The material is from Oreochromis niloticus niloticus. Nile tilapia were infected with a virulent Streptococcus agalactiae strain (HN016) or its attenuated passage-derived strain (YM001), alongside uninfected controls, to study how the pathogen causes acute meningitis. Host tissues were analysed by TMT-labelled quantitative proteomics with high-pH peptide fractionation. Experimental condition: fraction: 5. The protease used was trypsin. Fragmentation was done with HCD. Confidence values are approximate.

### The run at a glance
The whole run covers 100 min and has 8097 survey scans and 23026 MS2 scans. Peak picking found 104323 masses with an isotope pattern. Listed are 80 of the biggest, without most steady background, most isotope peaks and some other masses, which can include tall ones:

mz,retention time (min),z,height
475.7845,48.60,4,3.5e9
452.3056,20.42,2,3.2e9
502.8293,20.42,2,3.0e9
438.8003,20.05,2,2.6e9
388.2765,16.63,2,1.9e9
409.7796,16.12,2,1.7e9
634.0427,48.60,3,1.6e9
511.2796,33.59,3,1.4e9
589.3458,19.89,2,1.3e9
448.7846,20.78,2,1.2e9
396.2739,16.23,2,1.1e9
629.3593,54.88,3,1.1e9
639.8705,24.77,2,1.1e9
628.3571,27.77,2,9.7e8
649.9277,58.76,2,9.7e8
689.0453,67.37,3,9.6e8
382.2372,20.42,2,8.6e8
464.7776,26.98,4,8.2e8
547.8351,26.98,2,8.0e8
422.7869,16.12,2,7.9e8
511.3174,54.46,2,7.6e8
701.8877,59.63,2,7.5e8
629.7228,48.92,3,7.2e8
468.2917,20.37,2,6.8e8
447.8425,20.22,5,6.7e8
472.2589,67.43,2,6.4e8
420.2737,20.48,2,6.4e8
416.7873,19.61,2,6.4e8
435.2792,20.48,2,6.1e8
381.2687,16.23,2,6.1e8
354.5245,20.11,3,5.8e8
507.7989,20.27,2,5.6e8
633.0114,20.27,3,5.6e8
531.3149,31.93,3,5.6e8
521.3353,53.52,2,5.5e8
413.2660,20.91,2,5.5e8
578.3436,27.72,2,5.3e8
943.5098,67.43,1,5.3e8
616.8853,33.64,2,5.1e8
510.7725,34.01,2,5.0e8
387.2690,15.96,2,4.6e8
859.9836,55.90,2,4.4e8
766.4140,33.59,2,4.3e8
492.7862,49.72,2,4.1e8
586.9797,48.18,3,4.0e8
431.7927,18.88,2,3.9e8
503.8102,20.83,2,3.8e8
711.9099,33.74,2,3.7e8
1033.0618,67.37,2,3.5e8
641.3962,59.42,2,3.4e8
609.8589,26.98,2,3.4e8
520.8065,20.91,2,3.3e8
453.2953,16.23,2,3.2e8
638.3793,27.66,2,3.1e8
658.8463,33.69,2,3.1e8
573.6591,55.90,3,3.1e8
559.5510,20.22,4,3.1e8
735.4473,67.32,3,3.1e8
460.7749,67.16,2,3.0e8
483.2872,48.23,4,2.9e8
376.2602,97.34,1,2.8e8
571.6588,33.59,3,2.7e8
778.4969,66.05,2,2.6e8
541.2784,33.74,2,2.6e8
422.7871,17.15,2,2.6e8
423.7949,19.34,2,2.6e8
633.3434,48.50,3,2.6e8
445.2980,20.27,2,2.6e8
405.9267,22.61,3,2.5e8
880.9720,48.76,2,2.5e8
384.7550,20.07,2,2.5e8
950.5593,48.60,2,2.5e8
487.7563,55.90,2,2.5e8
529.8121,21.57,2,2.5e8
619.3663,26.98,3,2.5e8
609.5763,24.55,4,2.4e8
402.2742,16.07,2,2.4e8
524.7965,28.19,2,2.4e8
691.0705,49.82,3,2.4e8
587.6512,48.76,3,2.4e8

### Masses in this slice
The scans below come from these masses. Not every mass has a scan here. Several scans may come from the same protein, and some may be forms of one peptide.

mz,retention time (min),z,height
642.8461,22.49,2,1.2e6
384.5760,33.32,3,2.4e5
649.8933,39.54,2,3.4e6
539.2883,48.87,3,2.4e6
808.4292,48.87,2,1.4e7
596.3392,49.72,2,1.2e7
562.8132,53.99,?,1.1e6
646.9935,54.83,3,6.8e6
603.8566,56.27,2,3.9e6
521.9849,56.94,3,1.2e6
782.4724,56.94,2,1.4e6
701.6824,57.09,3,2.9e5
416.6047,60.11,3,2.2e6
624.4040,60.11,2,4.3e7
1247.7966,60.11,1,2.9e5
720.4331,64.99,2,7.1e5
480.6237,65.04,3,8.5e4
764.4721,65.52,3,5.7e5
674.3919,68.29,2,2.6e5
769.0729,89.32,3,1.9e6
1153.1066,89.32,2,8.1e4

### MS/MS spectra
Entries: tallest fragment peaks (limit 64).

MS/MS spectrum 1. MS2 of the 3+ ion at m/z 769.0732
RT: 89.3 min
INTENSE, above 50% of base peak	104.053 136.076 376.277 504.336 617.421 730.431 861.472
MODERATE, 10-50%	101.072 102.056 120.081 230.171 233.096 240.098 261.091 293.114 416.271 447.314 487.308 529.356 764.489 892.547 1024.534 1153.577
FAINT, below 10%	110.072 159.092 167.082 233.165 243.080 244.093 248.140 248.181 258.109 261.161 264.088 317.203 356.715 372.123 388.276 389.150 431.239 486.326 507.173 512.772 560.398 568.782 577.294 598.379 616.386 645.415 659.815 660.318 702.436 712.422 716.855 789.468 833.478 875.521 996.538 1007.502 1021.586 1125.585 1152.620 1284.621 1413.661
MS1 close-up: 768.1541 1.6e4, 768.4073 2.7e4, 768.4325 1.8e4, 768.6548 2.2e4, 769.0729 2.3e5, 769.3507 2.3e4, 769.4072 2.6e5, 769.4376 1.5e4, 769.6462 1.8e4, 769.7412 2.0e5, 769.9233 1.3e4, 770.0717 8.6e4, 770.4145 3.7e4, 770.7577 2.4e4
Ion assignments:
| m/z | ion |
|---|---|
| 101.072 | immonium Q |
| 102.056 | immonium E |
| 104.053 | immonium M |
| 120.081 | immonium F |
| 136.076 | immonium Y |
| 230.171 | tag ion |
| 233.096 | internal-EM-CO |
| 233.165 | internal-FL-CO |
| 240.098 | internal-EQ-H2O |
| 243.080 | internal-EM-H2O |
| 258.109 | internal-EQ |
| 261.091 | internal-EM |
| 261.161 | internal-FL |
| 293.114 | internal-YE |
| 317.203 | b1 |
| 376.277 | y1 |
| 388.276 | a2 |
| 389.150 | internal-MEQ |
| 416.271 | b2 |
| 486.326 | y2-H2O |
| 487.308 | y2-NH3 |
| 504.336 | y2 |
| 529.356 | b3 |
| 598.379 | b4-H2O |
| 616.386 | b4 |
| 617.421 | y3 |
| 702.436 | a5 |
| 712.422 | b5-H2O |
| 730.431 | b5 |
| 764.489 | y4 |
| 833.478 | a6 |
| 861.472 | b6 |
| 875.521 | y5-NH3 |
| 892.547 | y5 |
| 996.538 | a7 |
| 1007.502 | b7-NH3 |
| 1021.586 | y6 |
| 1024.534 | b7 |
| 1125.585 | a8 |
| 1152.620 | y7 |
| 1153.577 | b8 |
| 1284.621 | b9 |
| 1413.661 | b10 |
Call: [TMT6plex]-SVLSNMYEMEQFLQK[TMT6plex], 0.99
Protein: NAD(P)-binding domain-containing protein (LOC100711235, A0A669EGM9)

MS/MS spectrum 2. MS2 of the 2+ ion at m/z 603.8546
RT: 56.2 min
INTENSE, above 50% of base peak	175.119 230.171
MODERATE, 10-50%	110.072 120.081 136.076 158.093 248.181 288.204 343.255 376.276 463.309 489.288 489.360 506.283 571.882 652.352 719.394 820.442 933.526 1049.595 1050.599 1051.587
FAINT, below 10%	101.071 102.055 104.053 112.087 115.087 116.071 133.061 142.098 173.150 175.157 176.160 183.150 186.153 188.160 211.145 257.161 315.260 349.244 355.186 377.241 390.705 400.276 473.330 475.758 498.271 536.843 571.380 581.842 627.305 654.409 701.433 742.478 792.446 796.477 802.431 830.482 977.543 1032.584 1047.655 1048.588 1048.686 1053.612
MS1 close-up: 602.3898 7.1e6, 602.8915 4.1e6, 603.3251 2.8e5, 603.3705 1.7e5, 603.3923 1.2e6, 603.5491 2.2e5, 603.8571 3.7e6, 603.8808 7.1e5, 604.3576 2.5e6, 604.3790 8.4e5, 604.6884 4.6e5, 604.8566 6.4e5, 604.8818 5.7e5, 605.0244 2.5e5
Ion assignments:
| m/z | ion |
|---|---|
| 102.055 | immonium E |
| 112.087 | immonium R-NH3 |
| 120.081 | immonium F |
| 158.093 | y1-NH3 |
| 175.119 | y1 |
| 230.171 | tag ion |
| 257.161 | y2-NH3 |
| 349.244 | a1 |
| 377.241 | b1 |
| 506.283 | b2 |
| 701.433 | y6 |
| 719.394 | b4 |
| 792.446 | a5 |
| 802.431 | b5-H2O |
| 820.442 | b5 |
| 830.482 | y7 |
| 933.526 | b6 |
Call: [TMT6plex]-FEVNTLVR, 0.99
Protein: Protein tyrosine phosphatase 4A2b (ptp4a2b, I3JAE4)

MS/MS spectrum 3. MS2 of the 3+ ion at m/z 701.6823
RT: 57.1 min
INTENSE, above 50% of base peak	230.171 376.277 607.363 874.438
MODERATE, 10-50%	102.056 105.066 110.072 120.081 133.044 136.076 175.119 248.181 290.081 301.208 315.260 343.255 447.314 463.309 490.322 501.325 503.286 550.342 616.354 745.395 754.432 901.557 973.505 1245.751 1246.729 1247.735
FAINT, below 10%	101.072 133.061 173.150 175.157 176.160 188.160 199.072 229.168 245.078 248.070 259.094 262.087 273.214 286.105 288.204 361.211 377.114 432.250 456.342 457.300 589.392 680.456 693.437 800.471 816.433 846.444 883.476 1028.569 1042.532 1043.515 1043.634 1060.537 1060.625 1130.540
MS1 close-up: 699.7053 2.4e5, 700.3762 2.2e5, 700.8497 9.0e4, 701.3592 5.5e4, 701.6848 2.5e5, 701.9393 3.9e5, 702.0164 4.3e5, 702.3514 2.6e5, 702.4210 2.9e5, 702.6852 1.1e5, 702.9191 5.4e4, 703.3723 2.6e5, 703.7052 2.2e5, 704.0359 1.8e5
Ion assignments:
| m/z | ion |
|---|---|
| 102.056 | immonium E |
| 120.081 | immonium F |
| 133.044 | immonium C(cam) |
| 230.171 | tag ion |
| 245.078 | internal-DE |
| 248.070 | internal-SC[Carbamidomethyl] |
| 259.094 | internal-EE |
| 262.087 | internal-C[Carbamidomethyl]E-CO |
| 273.214 | a1 |
| 290.081 | internal-C[Carbamidomethyl]E |
| 301.208 | b1 |
| 376.277 | y1 |
| 377.114 | internal-SC[Carbamidomethyl]E |
| 463.309 | y2 |
| 501.325 | b3 |
| 550.342 | y3 |
| 607.363 | y4 |
| 616.354 | b4 |
| 745.395 | b5 |
| 754.432 | y5 |
| 846.444 | a6 |
| 874.438 | b6 |
| 883.476 | y6 |
| 973.505 | b7 |
| 1042.532 | b8-H2O |
| 1043.515 | y7 |
| 1060.537 | b8 |
| 1130.540 | y8 |
Call: [TMT6plex]-ATVDEEVSC[Carbamidomethyl]EFGSSK[TMT6plex], 0.99
Protein: Solute carrier family 25 member 3 (SLC25A3, A0A669F7W2)

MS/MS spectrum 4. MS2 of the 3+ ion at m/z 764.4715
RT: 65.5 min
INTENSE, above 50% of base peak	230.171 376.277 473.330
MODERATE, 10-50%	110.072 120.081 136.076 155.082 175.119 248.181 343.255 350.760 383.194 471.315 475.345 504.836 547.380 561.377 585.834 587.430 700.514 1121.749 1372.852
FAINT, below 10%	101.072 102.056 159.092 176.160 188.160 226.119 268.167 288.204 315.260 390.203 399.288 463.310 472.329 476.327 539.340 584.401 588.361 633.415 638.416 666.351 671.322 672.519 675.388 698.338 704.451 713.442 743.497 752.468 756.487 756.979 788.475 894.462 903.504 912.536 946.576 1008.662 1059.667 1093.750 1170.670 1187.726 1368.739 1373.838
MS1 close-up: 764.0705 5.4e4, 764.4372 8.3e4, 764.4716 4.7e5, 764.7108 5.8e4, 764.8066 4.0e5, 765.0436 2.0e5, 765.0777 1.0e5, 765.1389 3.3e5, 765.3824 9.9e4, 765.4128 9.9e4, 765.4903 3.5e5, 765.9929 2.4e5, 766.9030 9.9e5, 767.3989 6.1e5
Ion assignments:
| m/z | ion |
|---|---|
| 155.082 | internal-PG |
| 230.171 | tag ion |
| 268.167 | internal-GIP |
| 350.760 | b2(2+) |
| 376.277 | y1 |
| 383.194 | internal-PGID |
| 399.288 | b3(2+) |
| 473.330 | y2 |
| 476.327 | b5(2+) |
| 504.836 | b6(2+) |
| 561.377 | b7(2+) |
| 585.834 | y9(2+) |
| 587.430 | b1 |
| 588.361 | y3 |
| 638.416 | b9(2+) |
| 672.519 | a2 |
| 675.388 | y4 |
| 700.514 | b2 |
| 752.468 | b11(2+) |
| 788.475 | y5 |
| 903.504 | y6 |
| 1008.662 | b6 |
| 1093.750 | a7 |
| 1121.749 | b7 |
| 1170.670 | y9 |
Call: [TMT6plex]-K[TMT6plex]LPPGGIPGIDLSDPK[TMT6plex], 0.99
Protein: YY1 transcription factor (YY1, I3IWZ3)

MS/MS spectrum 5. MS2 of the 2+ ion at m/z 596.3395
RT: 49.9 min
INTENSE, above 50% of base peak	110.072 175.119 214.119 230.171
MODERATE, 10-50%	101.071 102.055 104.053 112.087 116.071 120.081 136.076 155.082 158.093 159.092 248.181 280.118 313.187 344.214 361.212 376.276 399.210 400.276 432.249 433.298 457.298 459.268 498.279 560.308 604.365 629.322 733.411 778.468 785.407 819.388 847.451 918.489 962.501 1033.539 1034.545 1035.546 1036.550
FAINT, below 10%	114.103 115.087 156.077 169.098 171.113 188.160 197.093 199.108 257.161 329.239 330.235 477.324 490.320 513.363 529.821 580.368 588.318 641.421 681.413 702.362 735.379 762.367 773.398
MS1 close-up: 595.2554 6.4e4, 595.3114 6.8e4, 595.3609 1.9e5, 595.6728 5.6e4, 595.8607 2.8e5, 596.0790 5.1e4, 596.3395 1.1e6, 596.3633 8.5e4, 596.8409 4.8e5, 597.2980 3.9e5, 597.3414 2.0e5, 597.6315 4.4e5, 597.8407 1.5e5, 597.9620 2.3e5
Ion assignments:
| m/z | ion |
|---|---|
| 102.055 | immonium E |
| 112.087 | immonium R-NH3 |
| 120.081 | immonium F |
| 158.093 | y1-NH3 |
| 175.119 | y1 |
| 230.171 | tag ion |
| 257.161 | y2-NH3 |
| 344.214 | b1 |
| 457.298 | b2 |
| 459.268 | y4 |
| 604.365 | b3 |
| 733.411 | b4 |
| 735.379 | y6 |
| 847.451 | b5 |
| 918.489 | b6 |
Call: [TMT6plex]-NLFENAVR, 0.99
Protein: Asparagine synthetase [glutamine-hydrolyzing] (ASNS, I3KUD9)

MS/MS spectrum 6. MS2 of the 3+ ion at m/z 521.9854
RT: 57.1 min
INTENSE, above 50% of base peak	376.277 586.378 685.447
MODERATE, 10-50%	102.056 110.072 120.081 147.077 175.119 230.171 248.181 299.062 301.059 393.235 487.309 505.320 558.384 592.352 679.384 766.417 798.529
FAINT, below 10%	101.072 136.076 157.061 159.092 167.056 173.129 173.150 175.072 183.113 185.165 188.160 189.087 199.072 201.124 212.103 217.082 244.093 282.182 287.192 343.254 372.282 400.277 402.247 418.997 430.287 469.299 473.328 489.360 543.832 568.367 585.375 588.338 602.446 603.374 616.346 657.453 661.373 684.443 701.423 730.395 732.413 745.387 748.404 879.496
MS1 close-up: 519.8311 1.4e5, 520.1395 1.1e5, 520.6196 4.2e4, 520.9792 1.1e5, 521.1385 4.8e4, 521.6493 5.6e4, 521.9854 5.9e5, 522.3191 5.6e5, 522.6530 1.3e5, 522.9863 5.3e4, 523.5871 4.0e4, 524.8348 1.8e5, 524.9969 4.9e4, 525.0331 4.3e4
Ion assignments:
| m/z | ion |
|---|---|
| 102.056 | immonium E |
| 147.077 | internal-SS-CO |
| 157.061 | internal-SS-H2O |
| 173.129 | internal-LS-CO |
| 175.072 | internal-SS |
| 183.113 | internal-LS-H2O |
| 189.087 | internal-SE-CO |
| 199.072 | internal-SE-H2O |
| 201.124 | internal-LS |
| 217.082 | internal-SE |
| 230.171 | tag ion |
| 287.192 | b1 |
| 372.282 | a2 |
| 376.277 | y1 |
| 400.277 | b2 |
| 469.299 | b3-H2O |
| 487.309 | b3 |
| 505.320 | y2 |
| 558.384 | a4 |
| 568.367 | b4-H2O |
| 586.378 | b4 |
| 592.352 | y3 |
| 657.453 | a5 |
| 661.373 | y4-H2O |
| 679.384 | y4 |
| 685.447 | b5 |
| 748.404 | y5-H2O |
| 766.417 | y5 |
| 798.529 | b6 |
| 879.496 | y6 |
Call: [TMT6plex]-GLSVVLSSSEK[TMT6plex], 0.99
Protein: Inositol polyphosphate 1-phosphatase (INPP1, I3KT02)

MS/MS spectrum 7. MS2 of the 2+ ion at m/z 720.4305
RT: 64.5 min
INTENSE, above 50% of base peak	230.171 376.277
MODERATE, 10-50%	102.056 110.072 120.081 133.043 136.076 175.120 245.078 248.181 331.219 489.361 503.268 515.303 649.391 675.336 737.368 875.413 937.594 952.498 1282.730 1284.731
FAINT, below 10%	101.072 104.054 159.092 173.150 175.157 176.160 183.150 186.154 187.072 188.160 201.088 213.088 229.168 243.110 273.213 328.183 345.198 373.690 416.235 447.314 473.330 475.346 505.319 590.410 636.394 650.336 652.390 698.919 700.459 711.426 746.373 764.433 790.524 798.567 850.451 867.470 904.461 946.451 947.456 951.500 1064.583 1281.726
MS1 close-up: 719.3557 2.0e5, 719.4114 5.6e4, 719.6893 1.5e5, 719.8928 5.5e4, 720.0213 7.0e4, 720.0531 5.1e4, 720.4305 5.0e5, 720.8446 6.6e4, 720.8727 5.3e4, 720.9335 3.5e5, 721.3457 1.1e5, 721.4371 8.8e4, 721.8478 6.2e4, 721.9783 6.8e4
Ion assignments:
| m/z | ion |
|---|---|
| 120.081 | immonium F |
| 230.171 | tag ion |
| 331.219 | b1 |
| 376.277 | y1 |
| 489.361 | y2 |
| 503.268 | b3 |
| 590.410 | y3 |
| 650.336 | b4 |
| 711.426 | p-H2O(2+) |
| 737.368 | b5 |
| 790.524 | y5 |
| 850.451 | b6 |
| 937.594 | y6 |
| 951.500 | b7 |
| 1064.583 | b8 |
Call: [TMT6plex]-TGDFSLTLK[TMT6plex], 0.99
Protein: Muscle M-line assembly protein unc-89 (LOC106097754, A0A669C745)

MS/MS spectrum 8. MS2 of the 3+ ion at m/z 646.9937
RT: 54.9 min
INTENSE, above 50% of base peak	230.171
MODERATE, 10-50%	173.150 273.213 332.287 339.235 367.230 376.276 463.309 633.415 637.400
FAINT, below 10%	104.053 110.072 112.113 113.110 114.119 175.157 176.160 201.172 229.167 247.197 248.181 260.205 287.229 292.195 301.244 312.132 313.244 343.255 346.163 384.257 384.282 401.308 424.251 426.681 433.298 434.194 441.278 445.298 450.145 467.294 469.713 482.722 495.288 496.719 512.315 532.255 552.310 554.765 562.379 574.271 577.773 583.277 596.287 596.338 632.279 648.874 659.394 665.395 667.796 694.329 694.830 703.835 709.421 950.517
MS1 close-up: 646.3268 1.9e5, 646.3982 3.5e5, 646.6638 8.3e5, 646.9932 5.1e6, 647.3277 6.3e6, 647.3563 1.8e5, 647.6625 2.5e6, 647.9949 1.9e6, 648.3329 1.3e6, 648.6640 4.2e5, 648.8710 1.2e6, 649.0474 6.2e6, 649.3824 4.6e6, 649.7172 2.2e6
Ion assignments: none made
Call: none found

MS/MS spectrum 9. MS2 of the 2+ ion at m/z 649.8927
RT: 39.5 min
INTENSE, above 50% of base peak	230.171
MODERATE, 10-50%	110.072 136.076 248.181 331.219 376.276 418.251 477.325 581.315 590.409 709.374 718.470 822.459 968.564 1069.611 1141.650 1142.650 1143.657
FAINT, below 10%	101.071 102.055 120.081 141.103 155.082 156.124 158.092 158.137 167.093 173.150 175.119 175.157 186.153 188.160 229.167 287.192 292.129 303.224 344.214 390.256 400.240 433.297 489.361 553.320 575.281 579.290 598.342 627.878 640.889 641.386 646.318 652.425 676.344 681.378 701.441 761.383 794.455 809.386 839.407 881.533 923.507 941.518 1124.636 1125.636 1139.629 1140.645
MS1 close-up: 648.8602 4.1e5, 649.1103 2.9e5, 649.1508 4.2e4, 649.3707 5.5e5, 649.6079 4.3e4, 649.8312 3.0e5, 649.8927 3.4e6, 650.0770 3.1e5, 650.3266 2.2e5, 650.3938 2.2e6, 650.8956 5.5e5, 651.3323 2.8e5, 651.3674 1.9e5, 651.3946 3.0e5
Ion assignments:
| m/z | ion |
|---|---|
| 101.071 | immonium Q |
| 136.076 | immonium Y |
| 230.171 | tag ion |
| 303.224 | a1 |
| 331.219 | b1 |
| 376.276 | y1 |
| 390.256 | a2 |
| 400.240 | b2-H2O |
| 418.251 | b2 |
| 477.325 | y2 |
| 553.320 | a3 |
| 581.315 | b3 |
| 590.409 | y3 |
| 640.889 | p-H2O(2+) |
| 641.386 | p-H2O(2+) M+1 |
| 681.378 | a4 |
| 701.441 | y4-NH3 |
| 709.374 | b4 |
| 718.470 | y4 |
| 822.459 | b5 |
| 881.533 | y5 |
| 923.507 | b6 |
| 968.564 | y6 |
Call: [TMT6plex]-TSYQITK[TMT6plex], 0.99
Protein: Protein DEK (dek, I3IZA1)
Probable second peptide in the scan: [TMT6plex]-NC[Carbamidomethyl]AAYLK[TMT6plex]/2 at m/z 649.37, with y2 489.361, b3 575.281, b4 646.318, y3 652.425, b5 809.386

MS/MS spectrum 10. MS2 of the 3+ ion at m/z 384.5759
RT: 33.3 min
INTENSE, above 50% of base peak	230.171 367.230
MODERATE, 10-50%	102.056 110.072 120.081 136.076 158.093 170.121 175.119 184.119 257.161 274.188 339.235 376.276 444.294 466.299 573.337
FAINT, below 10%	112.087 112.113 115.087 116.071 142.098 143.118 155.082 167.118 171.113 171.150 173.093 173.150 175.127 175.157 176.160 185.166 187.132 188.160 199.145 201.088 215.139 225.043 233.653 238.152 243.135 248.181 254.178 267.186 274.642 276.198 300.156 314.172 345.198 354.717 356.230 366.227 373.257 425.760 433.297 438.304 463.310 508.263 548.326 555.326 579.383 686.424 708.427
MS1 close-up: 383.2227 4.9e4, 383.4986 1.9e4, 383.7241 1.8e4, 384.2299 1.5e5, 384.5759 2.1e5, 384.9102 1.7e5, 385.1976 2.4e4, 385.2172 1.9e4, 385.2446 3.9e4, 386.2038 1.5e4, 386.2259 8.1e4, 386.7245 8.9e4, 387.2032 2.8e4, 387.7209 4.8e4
Ion assignments:
| m/z | ion |
|---|---|
| 102.056 | immonium E |
| 110.072 | immonium H |
| 112.087 | immonium R-NH3 |
| 143.118 | internal-AV-CO |
| 158.093 | y1-NH3 |
| 171.113 | internal-AV |
| 171.150 | internal-VV-CO |
| 173.093 | internal-EA-CO |
| 175.119 | y1 |
| 184.119 | b1(2+) |
| 187.132 | y3(2+) |
| 199.145 | internal-VV |
| 201.088 | internal-EA |
| 215.139 | internal-LE-CO |
| 230.171 | tag ion |
| 233.653 | b2(2+) |
| 243.135 | internal-LE |
| 257.161 | y2-NH3 |
| 274.188 | y2 |
| 300.156 | internal-EAV |
| 314.172 | internal-LEA |
| 339.235 | a1 |
| 354.717 | b4(2+) |
| 356.230 | y3-NH3 |
| 367.230 | b1 |
| 373.257 | y3 |
| 438.304 | a2 |
| 444.294 | y4 |
| 466.299 | b2 |
| 555.326 | y5-H2O |
| 573.337 | y5 |
| 579.383 | b3 |
| 686.424 | y6 |
| 708.427 | b4 |
Call: [TMT6plex]-HVLEAVVR, 0.99
Protein: Gigaxonin (GAN, A0A669DNC1)

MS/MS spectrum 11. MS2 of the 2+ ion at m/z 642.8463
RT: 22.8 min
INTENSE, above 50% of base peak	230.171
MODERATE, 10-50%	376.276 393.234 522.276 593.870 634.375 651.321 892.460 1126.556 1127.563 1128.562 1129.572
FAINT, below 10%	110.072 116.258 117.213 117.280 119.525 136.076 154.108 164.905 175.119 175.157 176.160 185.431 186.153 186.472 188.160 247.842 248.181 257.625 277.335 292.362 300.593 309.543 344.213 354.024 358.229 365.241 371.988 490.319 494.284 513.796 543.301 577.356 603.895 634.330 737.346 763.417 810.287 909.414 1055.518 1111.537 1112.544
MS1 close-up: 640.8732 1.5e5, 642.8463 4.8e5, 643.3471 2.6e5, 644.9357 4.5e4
Ion assignments:
| m/z | ion |
|---|---|
| 136.076 | immonium Y |
| 230.171 | tag ion |
| 365.241 | a1 |
| 376.276 | y1 |
| 393.234 | b1 |
| 490.319 | y2 |
| 494.284 | a2 |
| 522.276 | b2 |
| 577.356 | y3 |
| 634.330 | p-NH3(2+) |
| 634.375 | y4 |
| 651.321 | b3 |
| 763.417 | y5 |
| 892.460 | y6 |
| 909.414 | b6 |
Call: [TMT6plex]-YEEGSNK[TMT6plex], 0.99
Protein: Proteasome subunit alpha type (PSMA3, I3JYD3)

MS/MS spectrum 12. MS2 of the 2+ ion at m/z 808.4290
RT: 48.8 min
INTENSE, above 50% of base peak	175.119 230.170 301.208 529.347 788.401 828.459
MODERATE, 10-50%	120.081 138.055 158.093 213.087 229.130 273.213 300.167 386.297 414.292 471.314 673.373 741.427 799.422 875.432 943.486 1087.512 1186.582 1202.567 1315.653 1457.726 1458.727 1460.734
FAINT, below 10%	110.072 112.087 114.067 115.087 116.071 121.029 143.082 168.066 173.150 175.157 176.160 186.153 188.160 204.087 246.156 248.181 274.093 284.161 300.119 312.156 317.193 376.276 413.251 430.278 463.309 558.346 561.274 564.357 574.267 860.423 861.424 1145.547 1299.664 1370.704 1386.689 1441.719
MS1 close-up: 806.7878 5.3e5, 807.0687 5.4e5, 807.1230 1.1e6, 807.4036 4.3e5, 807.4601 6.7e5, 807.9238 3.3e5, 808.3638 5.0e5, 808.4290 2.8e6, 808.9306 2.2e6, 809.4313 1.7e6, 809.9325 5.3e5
Ion assignments:
| m/z | ion |
|---|---|
| 112.087 | immonium R-NH3 |
| 115.087 | internal-AA-CO |
| 143.082 | internal-AA |
| 158.093 | y1-NH3 |
| 175.119 | y1 |
| 213.087 | internal-PD |
| 229.130 | y2-NH3 |
| 230.170 | tag ion |
| 246.156 | y2 |
| 273.213 | a1 |
| 300.119 | internal-DSP |
| 300.167 | y3-NH3 |
| 301.208 | b1 |
| 312.156 | internal-PDV |
| 317.193 | y3 |
| 386.297 | a2 |
| 413.251 | y4-NH3 |
| 414.292 | b2 |
| 430.278 | y4 |
| 471.314 | b3 |
| 529.347 | y5 |
| 558.346 | b4 |
| 673.373 | b5 |
| 741.427 | y7 |
| 788.401 | b6 |
| 799.422 | p-H2O(2+) |
| 828.459 | y8 |
| 875.432 | b7 |
| 943.486 | y9 |
| 1087.512 | b9 |
| 1145.547 | y11 |
| 1186.582 | b10 |
| 1202.567 | y12 |
| 1299.664 | b11 |
| 1315.653 | y13 |
| 1370.704 | b12 |
Call: [TMT6plex]-AIGSDDSPDVLAAR, 0.99
Protein: Asparagine synthetase [glutamine-hydrolyzing] (ASNS, I3KUD9)

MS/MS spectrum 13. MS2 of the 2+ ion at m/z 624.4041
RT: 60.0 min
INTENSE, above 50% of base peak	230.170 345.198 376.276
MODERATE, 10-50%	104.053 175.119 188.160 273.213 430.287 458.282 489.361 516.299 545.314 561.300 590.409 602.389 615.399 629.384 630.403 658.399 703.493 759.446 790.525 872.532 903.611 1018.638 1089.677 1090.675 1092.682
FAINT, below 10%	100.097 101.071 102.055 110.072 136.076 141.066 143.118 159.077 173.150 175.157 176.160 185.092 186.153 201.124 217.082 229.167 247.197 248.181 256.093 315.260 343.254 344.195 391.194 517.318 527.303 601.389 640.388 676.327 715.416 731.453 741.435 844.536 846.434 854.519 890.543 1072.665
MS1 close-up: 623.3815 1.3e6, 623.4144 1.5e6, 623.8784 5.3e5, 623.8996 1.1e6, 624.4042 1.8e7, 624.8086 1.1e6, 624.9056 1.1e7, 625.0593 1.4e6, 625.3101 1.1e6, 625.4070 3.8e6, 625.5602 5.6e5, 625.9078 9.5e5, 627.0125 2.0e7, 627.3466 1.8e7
Ion assignments:
| m/z | ion |
|---|---|
| 201.124 | internal-LS |
| 230.170 | tag ion |
| 345.198 | b1 |
| 376.276 | y1 |
| 430.287 | a2 |
| 458.282 | b2 |
| 489.361 | y2 |
| 517.318 | a3 |
| 527.303 | b3-H2O |
| 545.314 | b3 |
| 590.409 | y3 |
| 615.399 | p-H2O(2+) |
| 630.403 | a4 |
| 640.388 | b4-H2O |
| 658.399 | b4 |
| 703.493 | y4 |
| 731.453 | a5 |
| 741.435 | b5-H2O |
| 759.446 | b5 |
| 790.525 | y5 |
| 844.536 | a6 |
| 854.519 | b6-H2O |
| 872.532 | b6 |
| 903.611 | y6 |
Call: [TMT6plex]-DLSLTLK[TMT6plex], 0.90
Protein: Muscle M-line assembly protein unc-89 (LOC106097754, A0A669C745)

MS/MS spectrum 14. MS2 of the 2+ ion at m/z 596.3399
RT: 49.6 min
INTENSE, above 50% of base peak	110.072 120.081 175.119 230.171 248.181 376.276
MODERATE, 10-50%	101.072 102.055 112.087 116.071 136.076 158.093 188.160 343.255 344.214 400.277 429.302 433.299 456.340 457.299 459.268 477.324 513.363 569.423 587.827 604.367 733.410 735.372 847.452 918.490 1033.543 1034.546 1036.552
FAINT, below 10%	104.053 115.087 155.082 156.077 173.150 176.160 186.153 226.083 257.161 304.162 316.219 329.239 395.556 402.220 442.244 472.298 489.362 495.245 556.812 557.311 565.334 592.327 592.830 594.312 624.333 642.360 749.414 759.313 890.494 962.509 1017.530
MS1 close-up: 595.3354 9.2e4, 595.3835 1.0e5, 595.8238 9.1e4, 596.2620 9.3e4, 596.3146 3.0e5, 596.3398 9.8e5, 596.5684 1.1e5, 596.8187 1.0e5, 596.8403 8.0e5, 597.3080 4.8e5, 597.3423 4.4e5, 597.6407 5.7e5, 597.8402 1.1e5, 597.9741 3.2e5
Same precursor as scan 5 and at about the same time. Shared peaks include scan 5's b1, b2, b3, b4, b5, b6, y1 and y4.
Ion assignments:
| m/z | ion |
|---|---|
| 102.055 | immonium E |
| 112.087 | immonium R-NH3 |
| 120.081 | immonium F |
| 158.093 | y1-NH3 |
| 175.119 | y1 |
| 230.171 | tag ion |
| 257.161 | y2-NH3 |
| 316.219 | a1 |
| 344.214 | b1 |
| 429.302 | a2 |
| 442.244 | y4-NH3 |
| 457.299 | b2 |
| 459.268 | y4 |
| 587.827 | p-NH3(2+) |
| 604.367 | b3 |
| 733.410 | b4 |
| 847.452 | b5 |
| 890.494 | a6 |
| 918.490 | b6 |
Call: [TMT6plex]-NLFENAVR, 0.99
Protein: Asparagine synthetase [glutamine-hydrolyzing] (ASNS, I3KUD9)

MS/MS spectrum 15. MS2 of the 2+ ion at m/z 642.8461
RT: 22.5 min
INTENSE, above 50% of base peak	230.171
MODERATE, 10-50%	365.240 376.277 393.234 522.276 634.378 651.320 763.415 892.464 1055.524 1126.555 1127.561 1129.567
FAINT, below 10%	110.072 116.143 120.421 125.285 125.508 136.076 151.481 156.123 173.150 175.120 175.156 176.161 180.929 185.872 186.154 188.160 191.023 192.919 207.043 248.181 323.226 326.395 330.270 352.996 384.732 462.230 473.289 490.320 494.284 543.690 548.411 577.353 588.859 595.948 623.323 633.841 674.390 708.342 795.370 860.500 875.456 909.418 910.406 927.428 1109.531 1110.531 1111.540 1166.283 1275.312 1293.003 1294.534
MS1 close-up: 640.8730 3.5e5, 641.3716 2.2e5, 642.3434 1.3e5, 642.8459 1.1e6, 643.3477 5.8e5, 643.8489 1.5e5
Same precursor as scan 11 and at about the same time. Recurring here: that scan's b3, b6, y1, y2, y3, y4, y5 and y6.
Ion assignments:
| m/z | ion |
|---|---|
| 136.076 | immonium Y |
| 230.171 | tag ion |
| 365.240 | a1 |
| 376.277 | y1 |
| 393.234 | b1 |
| 473.289 | y2-NH3 |
| 490.320 | y2 |
| 494.284 | a2 |
| 522.276 | b2 |
| 577.353 | y3 |
| 623.323 | a3 |
| 633.841 | p-H2O(2+) |
| 634.378 | y4 |
| 651.320 | b3 |
| 708.342 | b4 |
| 763.415 | y5 |
| 795.370 | b5 |
| 892.464 | y6 |
| 909.418 | b6 |
Call: [TMT6plex]-YEEGSNK[TMT6plex], 0.99
Protein: Proteasome subunit alpha type (PSMA3, I3JYD3)

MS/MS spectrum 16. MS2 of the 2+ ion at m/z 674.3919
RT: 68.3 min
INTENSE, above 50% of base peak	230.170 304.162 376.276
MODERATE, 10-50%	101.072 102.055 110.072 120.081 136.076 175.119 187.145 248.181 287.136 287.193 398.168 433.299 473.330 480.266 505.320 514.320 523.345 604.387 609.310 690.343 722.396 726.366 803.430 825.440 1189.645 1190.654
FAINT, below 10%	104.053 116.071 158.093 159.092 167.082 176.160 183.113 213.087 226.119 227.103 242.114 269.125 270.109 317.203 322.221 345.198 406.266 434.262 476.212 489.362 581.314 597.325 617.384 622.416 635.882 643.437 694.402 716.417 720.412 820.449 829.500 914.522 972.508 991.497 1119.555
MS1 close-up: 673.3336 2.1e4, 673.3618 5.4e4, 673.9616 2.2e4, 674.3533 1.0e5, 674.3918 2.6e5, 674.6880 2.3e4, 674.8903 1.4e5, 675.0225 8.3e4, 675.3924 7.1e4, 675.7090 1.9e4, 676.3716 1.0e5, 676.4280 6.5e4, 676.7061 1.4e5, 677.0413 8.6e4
Ion assignments:
| m/z | ion |
|---|---|
| 102.055 | immonium E |
| 120.081 | immonium F |
| 136.076 | immonium Y |
| 230.170 | tag ion |
| 287.193 | b1 |
| 376.276 | y1 |
| 406.266 | a2 |
| 434.262 | b2 |
| 523.345 | y2 |
| 597.325 | b3 |
| 622.416 | y3 |
| 726.366 | b4 |
| 825.440 | b5 |
| 914.522 | y5 |
| 972.508 | b6 |
Call: [TMT6plex]-GFYEVFK[TMT6plex], 0.99
Protein: Solute carrier family 25 member 3 (SLC25A3, A0A669F7W2)

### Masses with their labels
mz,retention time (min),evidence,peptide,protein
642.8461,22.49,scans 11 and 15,[TMT6plex]-YEEGSNK[TMT6plex],PSMA3
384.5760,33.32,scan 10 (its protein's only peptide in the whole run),[TMT6plex]-HVLEAVVR,GAN (rests on one peptide)
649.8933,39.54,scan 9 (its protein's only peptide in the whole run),[TMT6plex]-TSYQITK[TMT6plex],dek (rests on one peptide)
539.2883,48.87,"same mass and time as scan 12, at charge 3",[TMT6plex]-AIGSDDSPDVLAAR,ASNS
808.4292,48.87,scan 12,[TMT6plex]-AIGSDDSPDVLAAR,ASNS
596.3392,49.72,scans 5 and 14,[TMT6plex]-NLFENAVR,ASNS
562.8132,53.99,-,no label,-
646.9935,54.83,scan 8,no label,-
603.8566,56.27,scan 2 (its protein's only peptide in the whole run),[TMT6plex]-FEVNTLVR,ptp4a2b (rests on one peptide)
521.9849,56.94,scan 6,[TMT6plex]-GLSVVLSSSEK[TMT6plex],INPP1
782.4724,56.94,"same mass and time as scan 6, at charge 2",[TMT6plex]-GLSVVLSSSEK[TMT6plex],INPP1
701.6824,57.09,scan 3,[TMT6plex]-ATVDEEVSC[Carbamidomethyl]EFGSSK[TMT6plex],SLC25A3
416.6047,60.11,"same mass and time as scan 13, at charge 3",[TMT6plex]-DLSLTLK[TMT6plex],Muscle M-line assembly protein unc-89 (A0A669C745)
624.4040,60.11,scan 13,[TMT6plex]-DLSLTLK[TMT6plex],Muscle M-line assembly protein unc-89 (A0A669C745)
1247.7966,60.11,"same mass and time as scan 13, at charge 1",[TMT6plex]-DLSLTLK[TMT6plex],Muscle M-line assembly protein unc-89 (A0A669C745)
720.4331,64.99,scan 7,[TMT6plex]-TGDFSLTLK[TMT6plex],Muscle M-line assembly protein unc-89 (A0A669C745)
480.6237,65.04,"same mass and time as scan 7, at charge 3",[TMT6plex]-TGDFSLTLK[TMT6plex],Muscle M-line assembly protein unc-89 (A0A669C745)
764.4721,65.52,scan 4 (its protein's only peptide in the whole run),[TMT6plex]-K[TMT6plex]LPPGGIPGIDLSDPK[TMT6plex],YY1 (rests on one peptide)
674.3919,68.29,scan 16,[TMT6plex]-GFYEVFK[TMT6plex],SLC25A3
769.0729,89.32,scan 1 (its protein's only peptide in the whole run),[TMT6plex]-SVLSNMYEMEQFLQK[TMT6plex],NAD(P)-binding domain-containing protein (A0A669EGM9) (rests on one peptide)
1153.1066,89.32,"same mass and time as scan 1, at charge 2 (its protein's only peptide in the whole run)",[TMT6plex]-SVLSNMYEMEQFLQK[TMT6plex],NAD(P)-binding domain-containing protein (A0A669EGM9) (rests on one peptide)

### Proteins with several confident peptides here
- Scans 3 and 16: 2 peptides of Solute carrier family 25 member 3 (SLC25A3, A0A669F7W2). These scans cover residues 44-58 and 134-140 of its 364 residues.
- Scans 5, 12 and 14: 2 peptides of Asparagine synthetase [glutamine-hydrolyzing] (ASNS, I3KUD9). These scans cover residues 244-251 and 294-307 of its 568 residues.
- Scans 7 and 13: 2 peptides of Muscle M-line assembly protein unc-89 (LOC106097754, A0A669C745). These scans cover residues 237-245 and 356-362 of its 890 residues.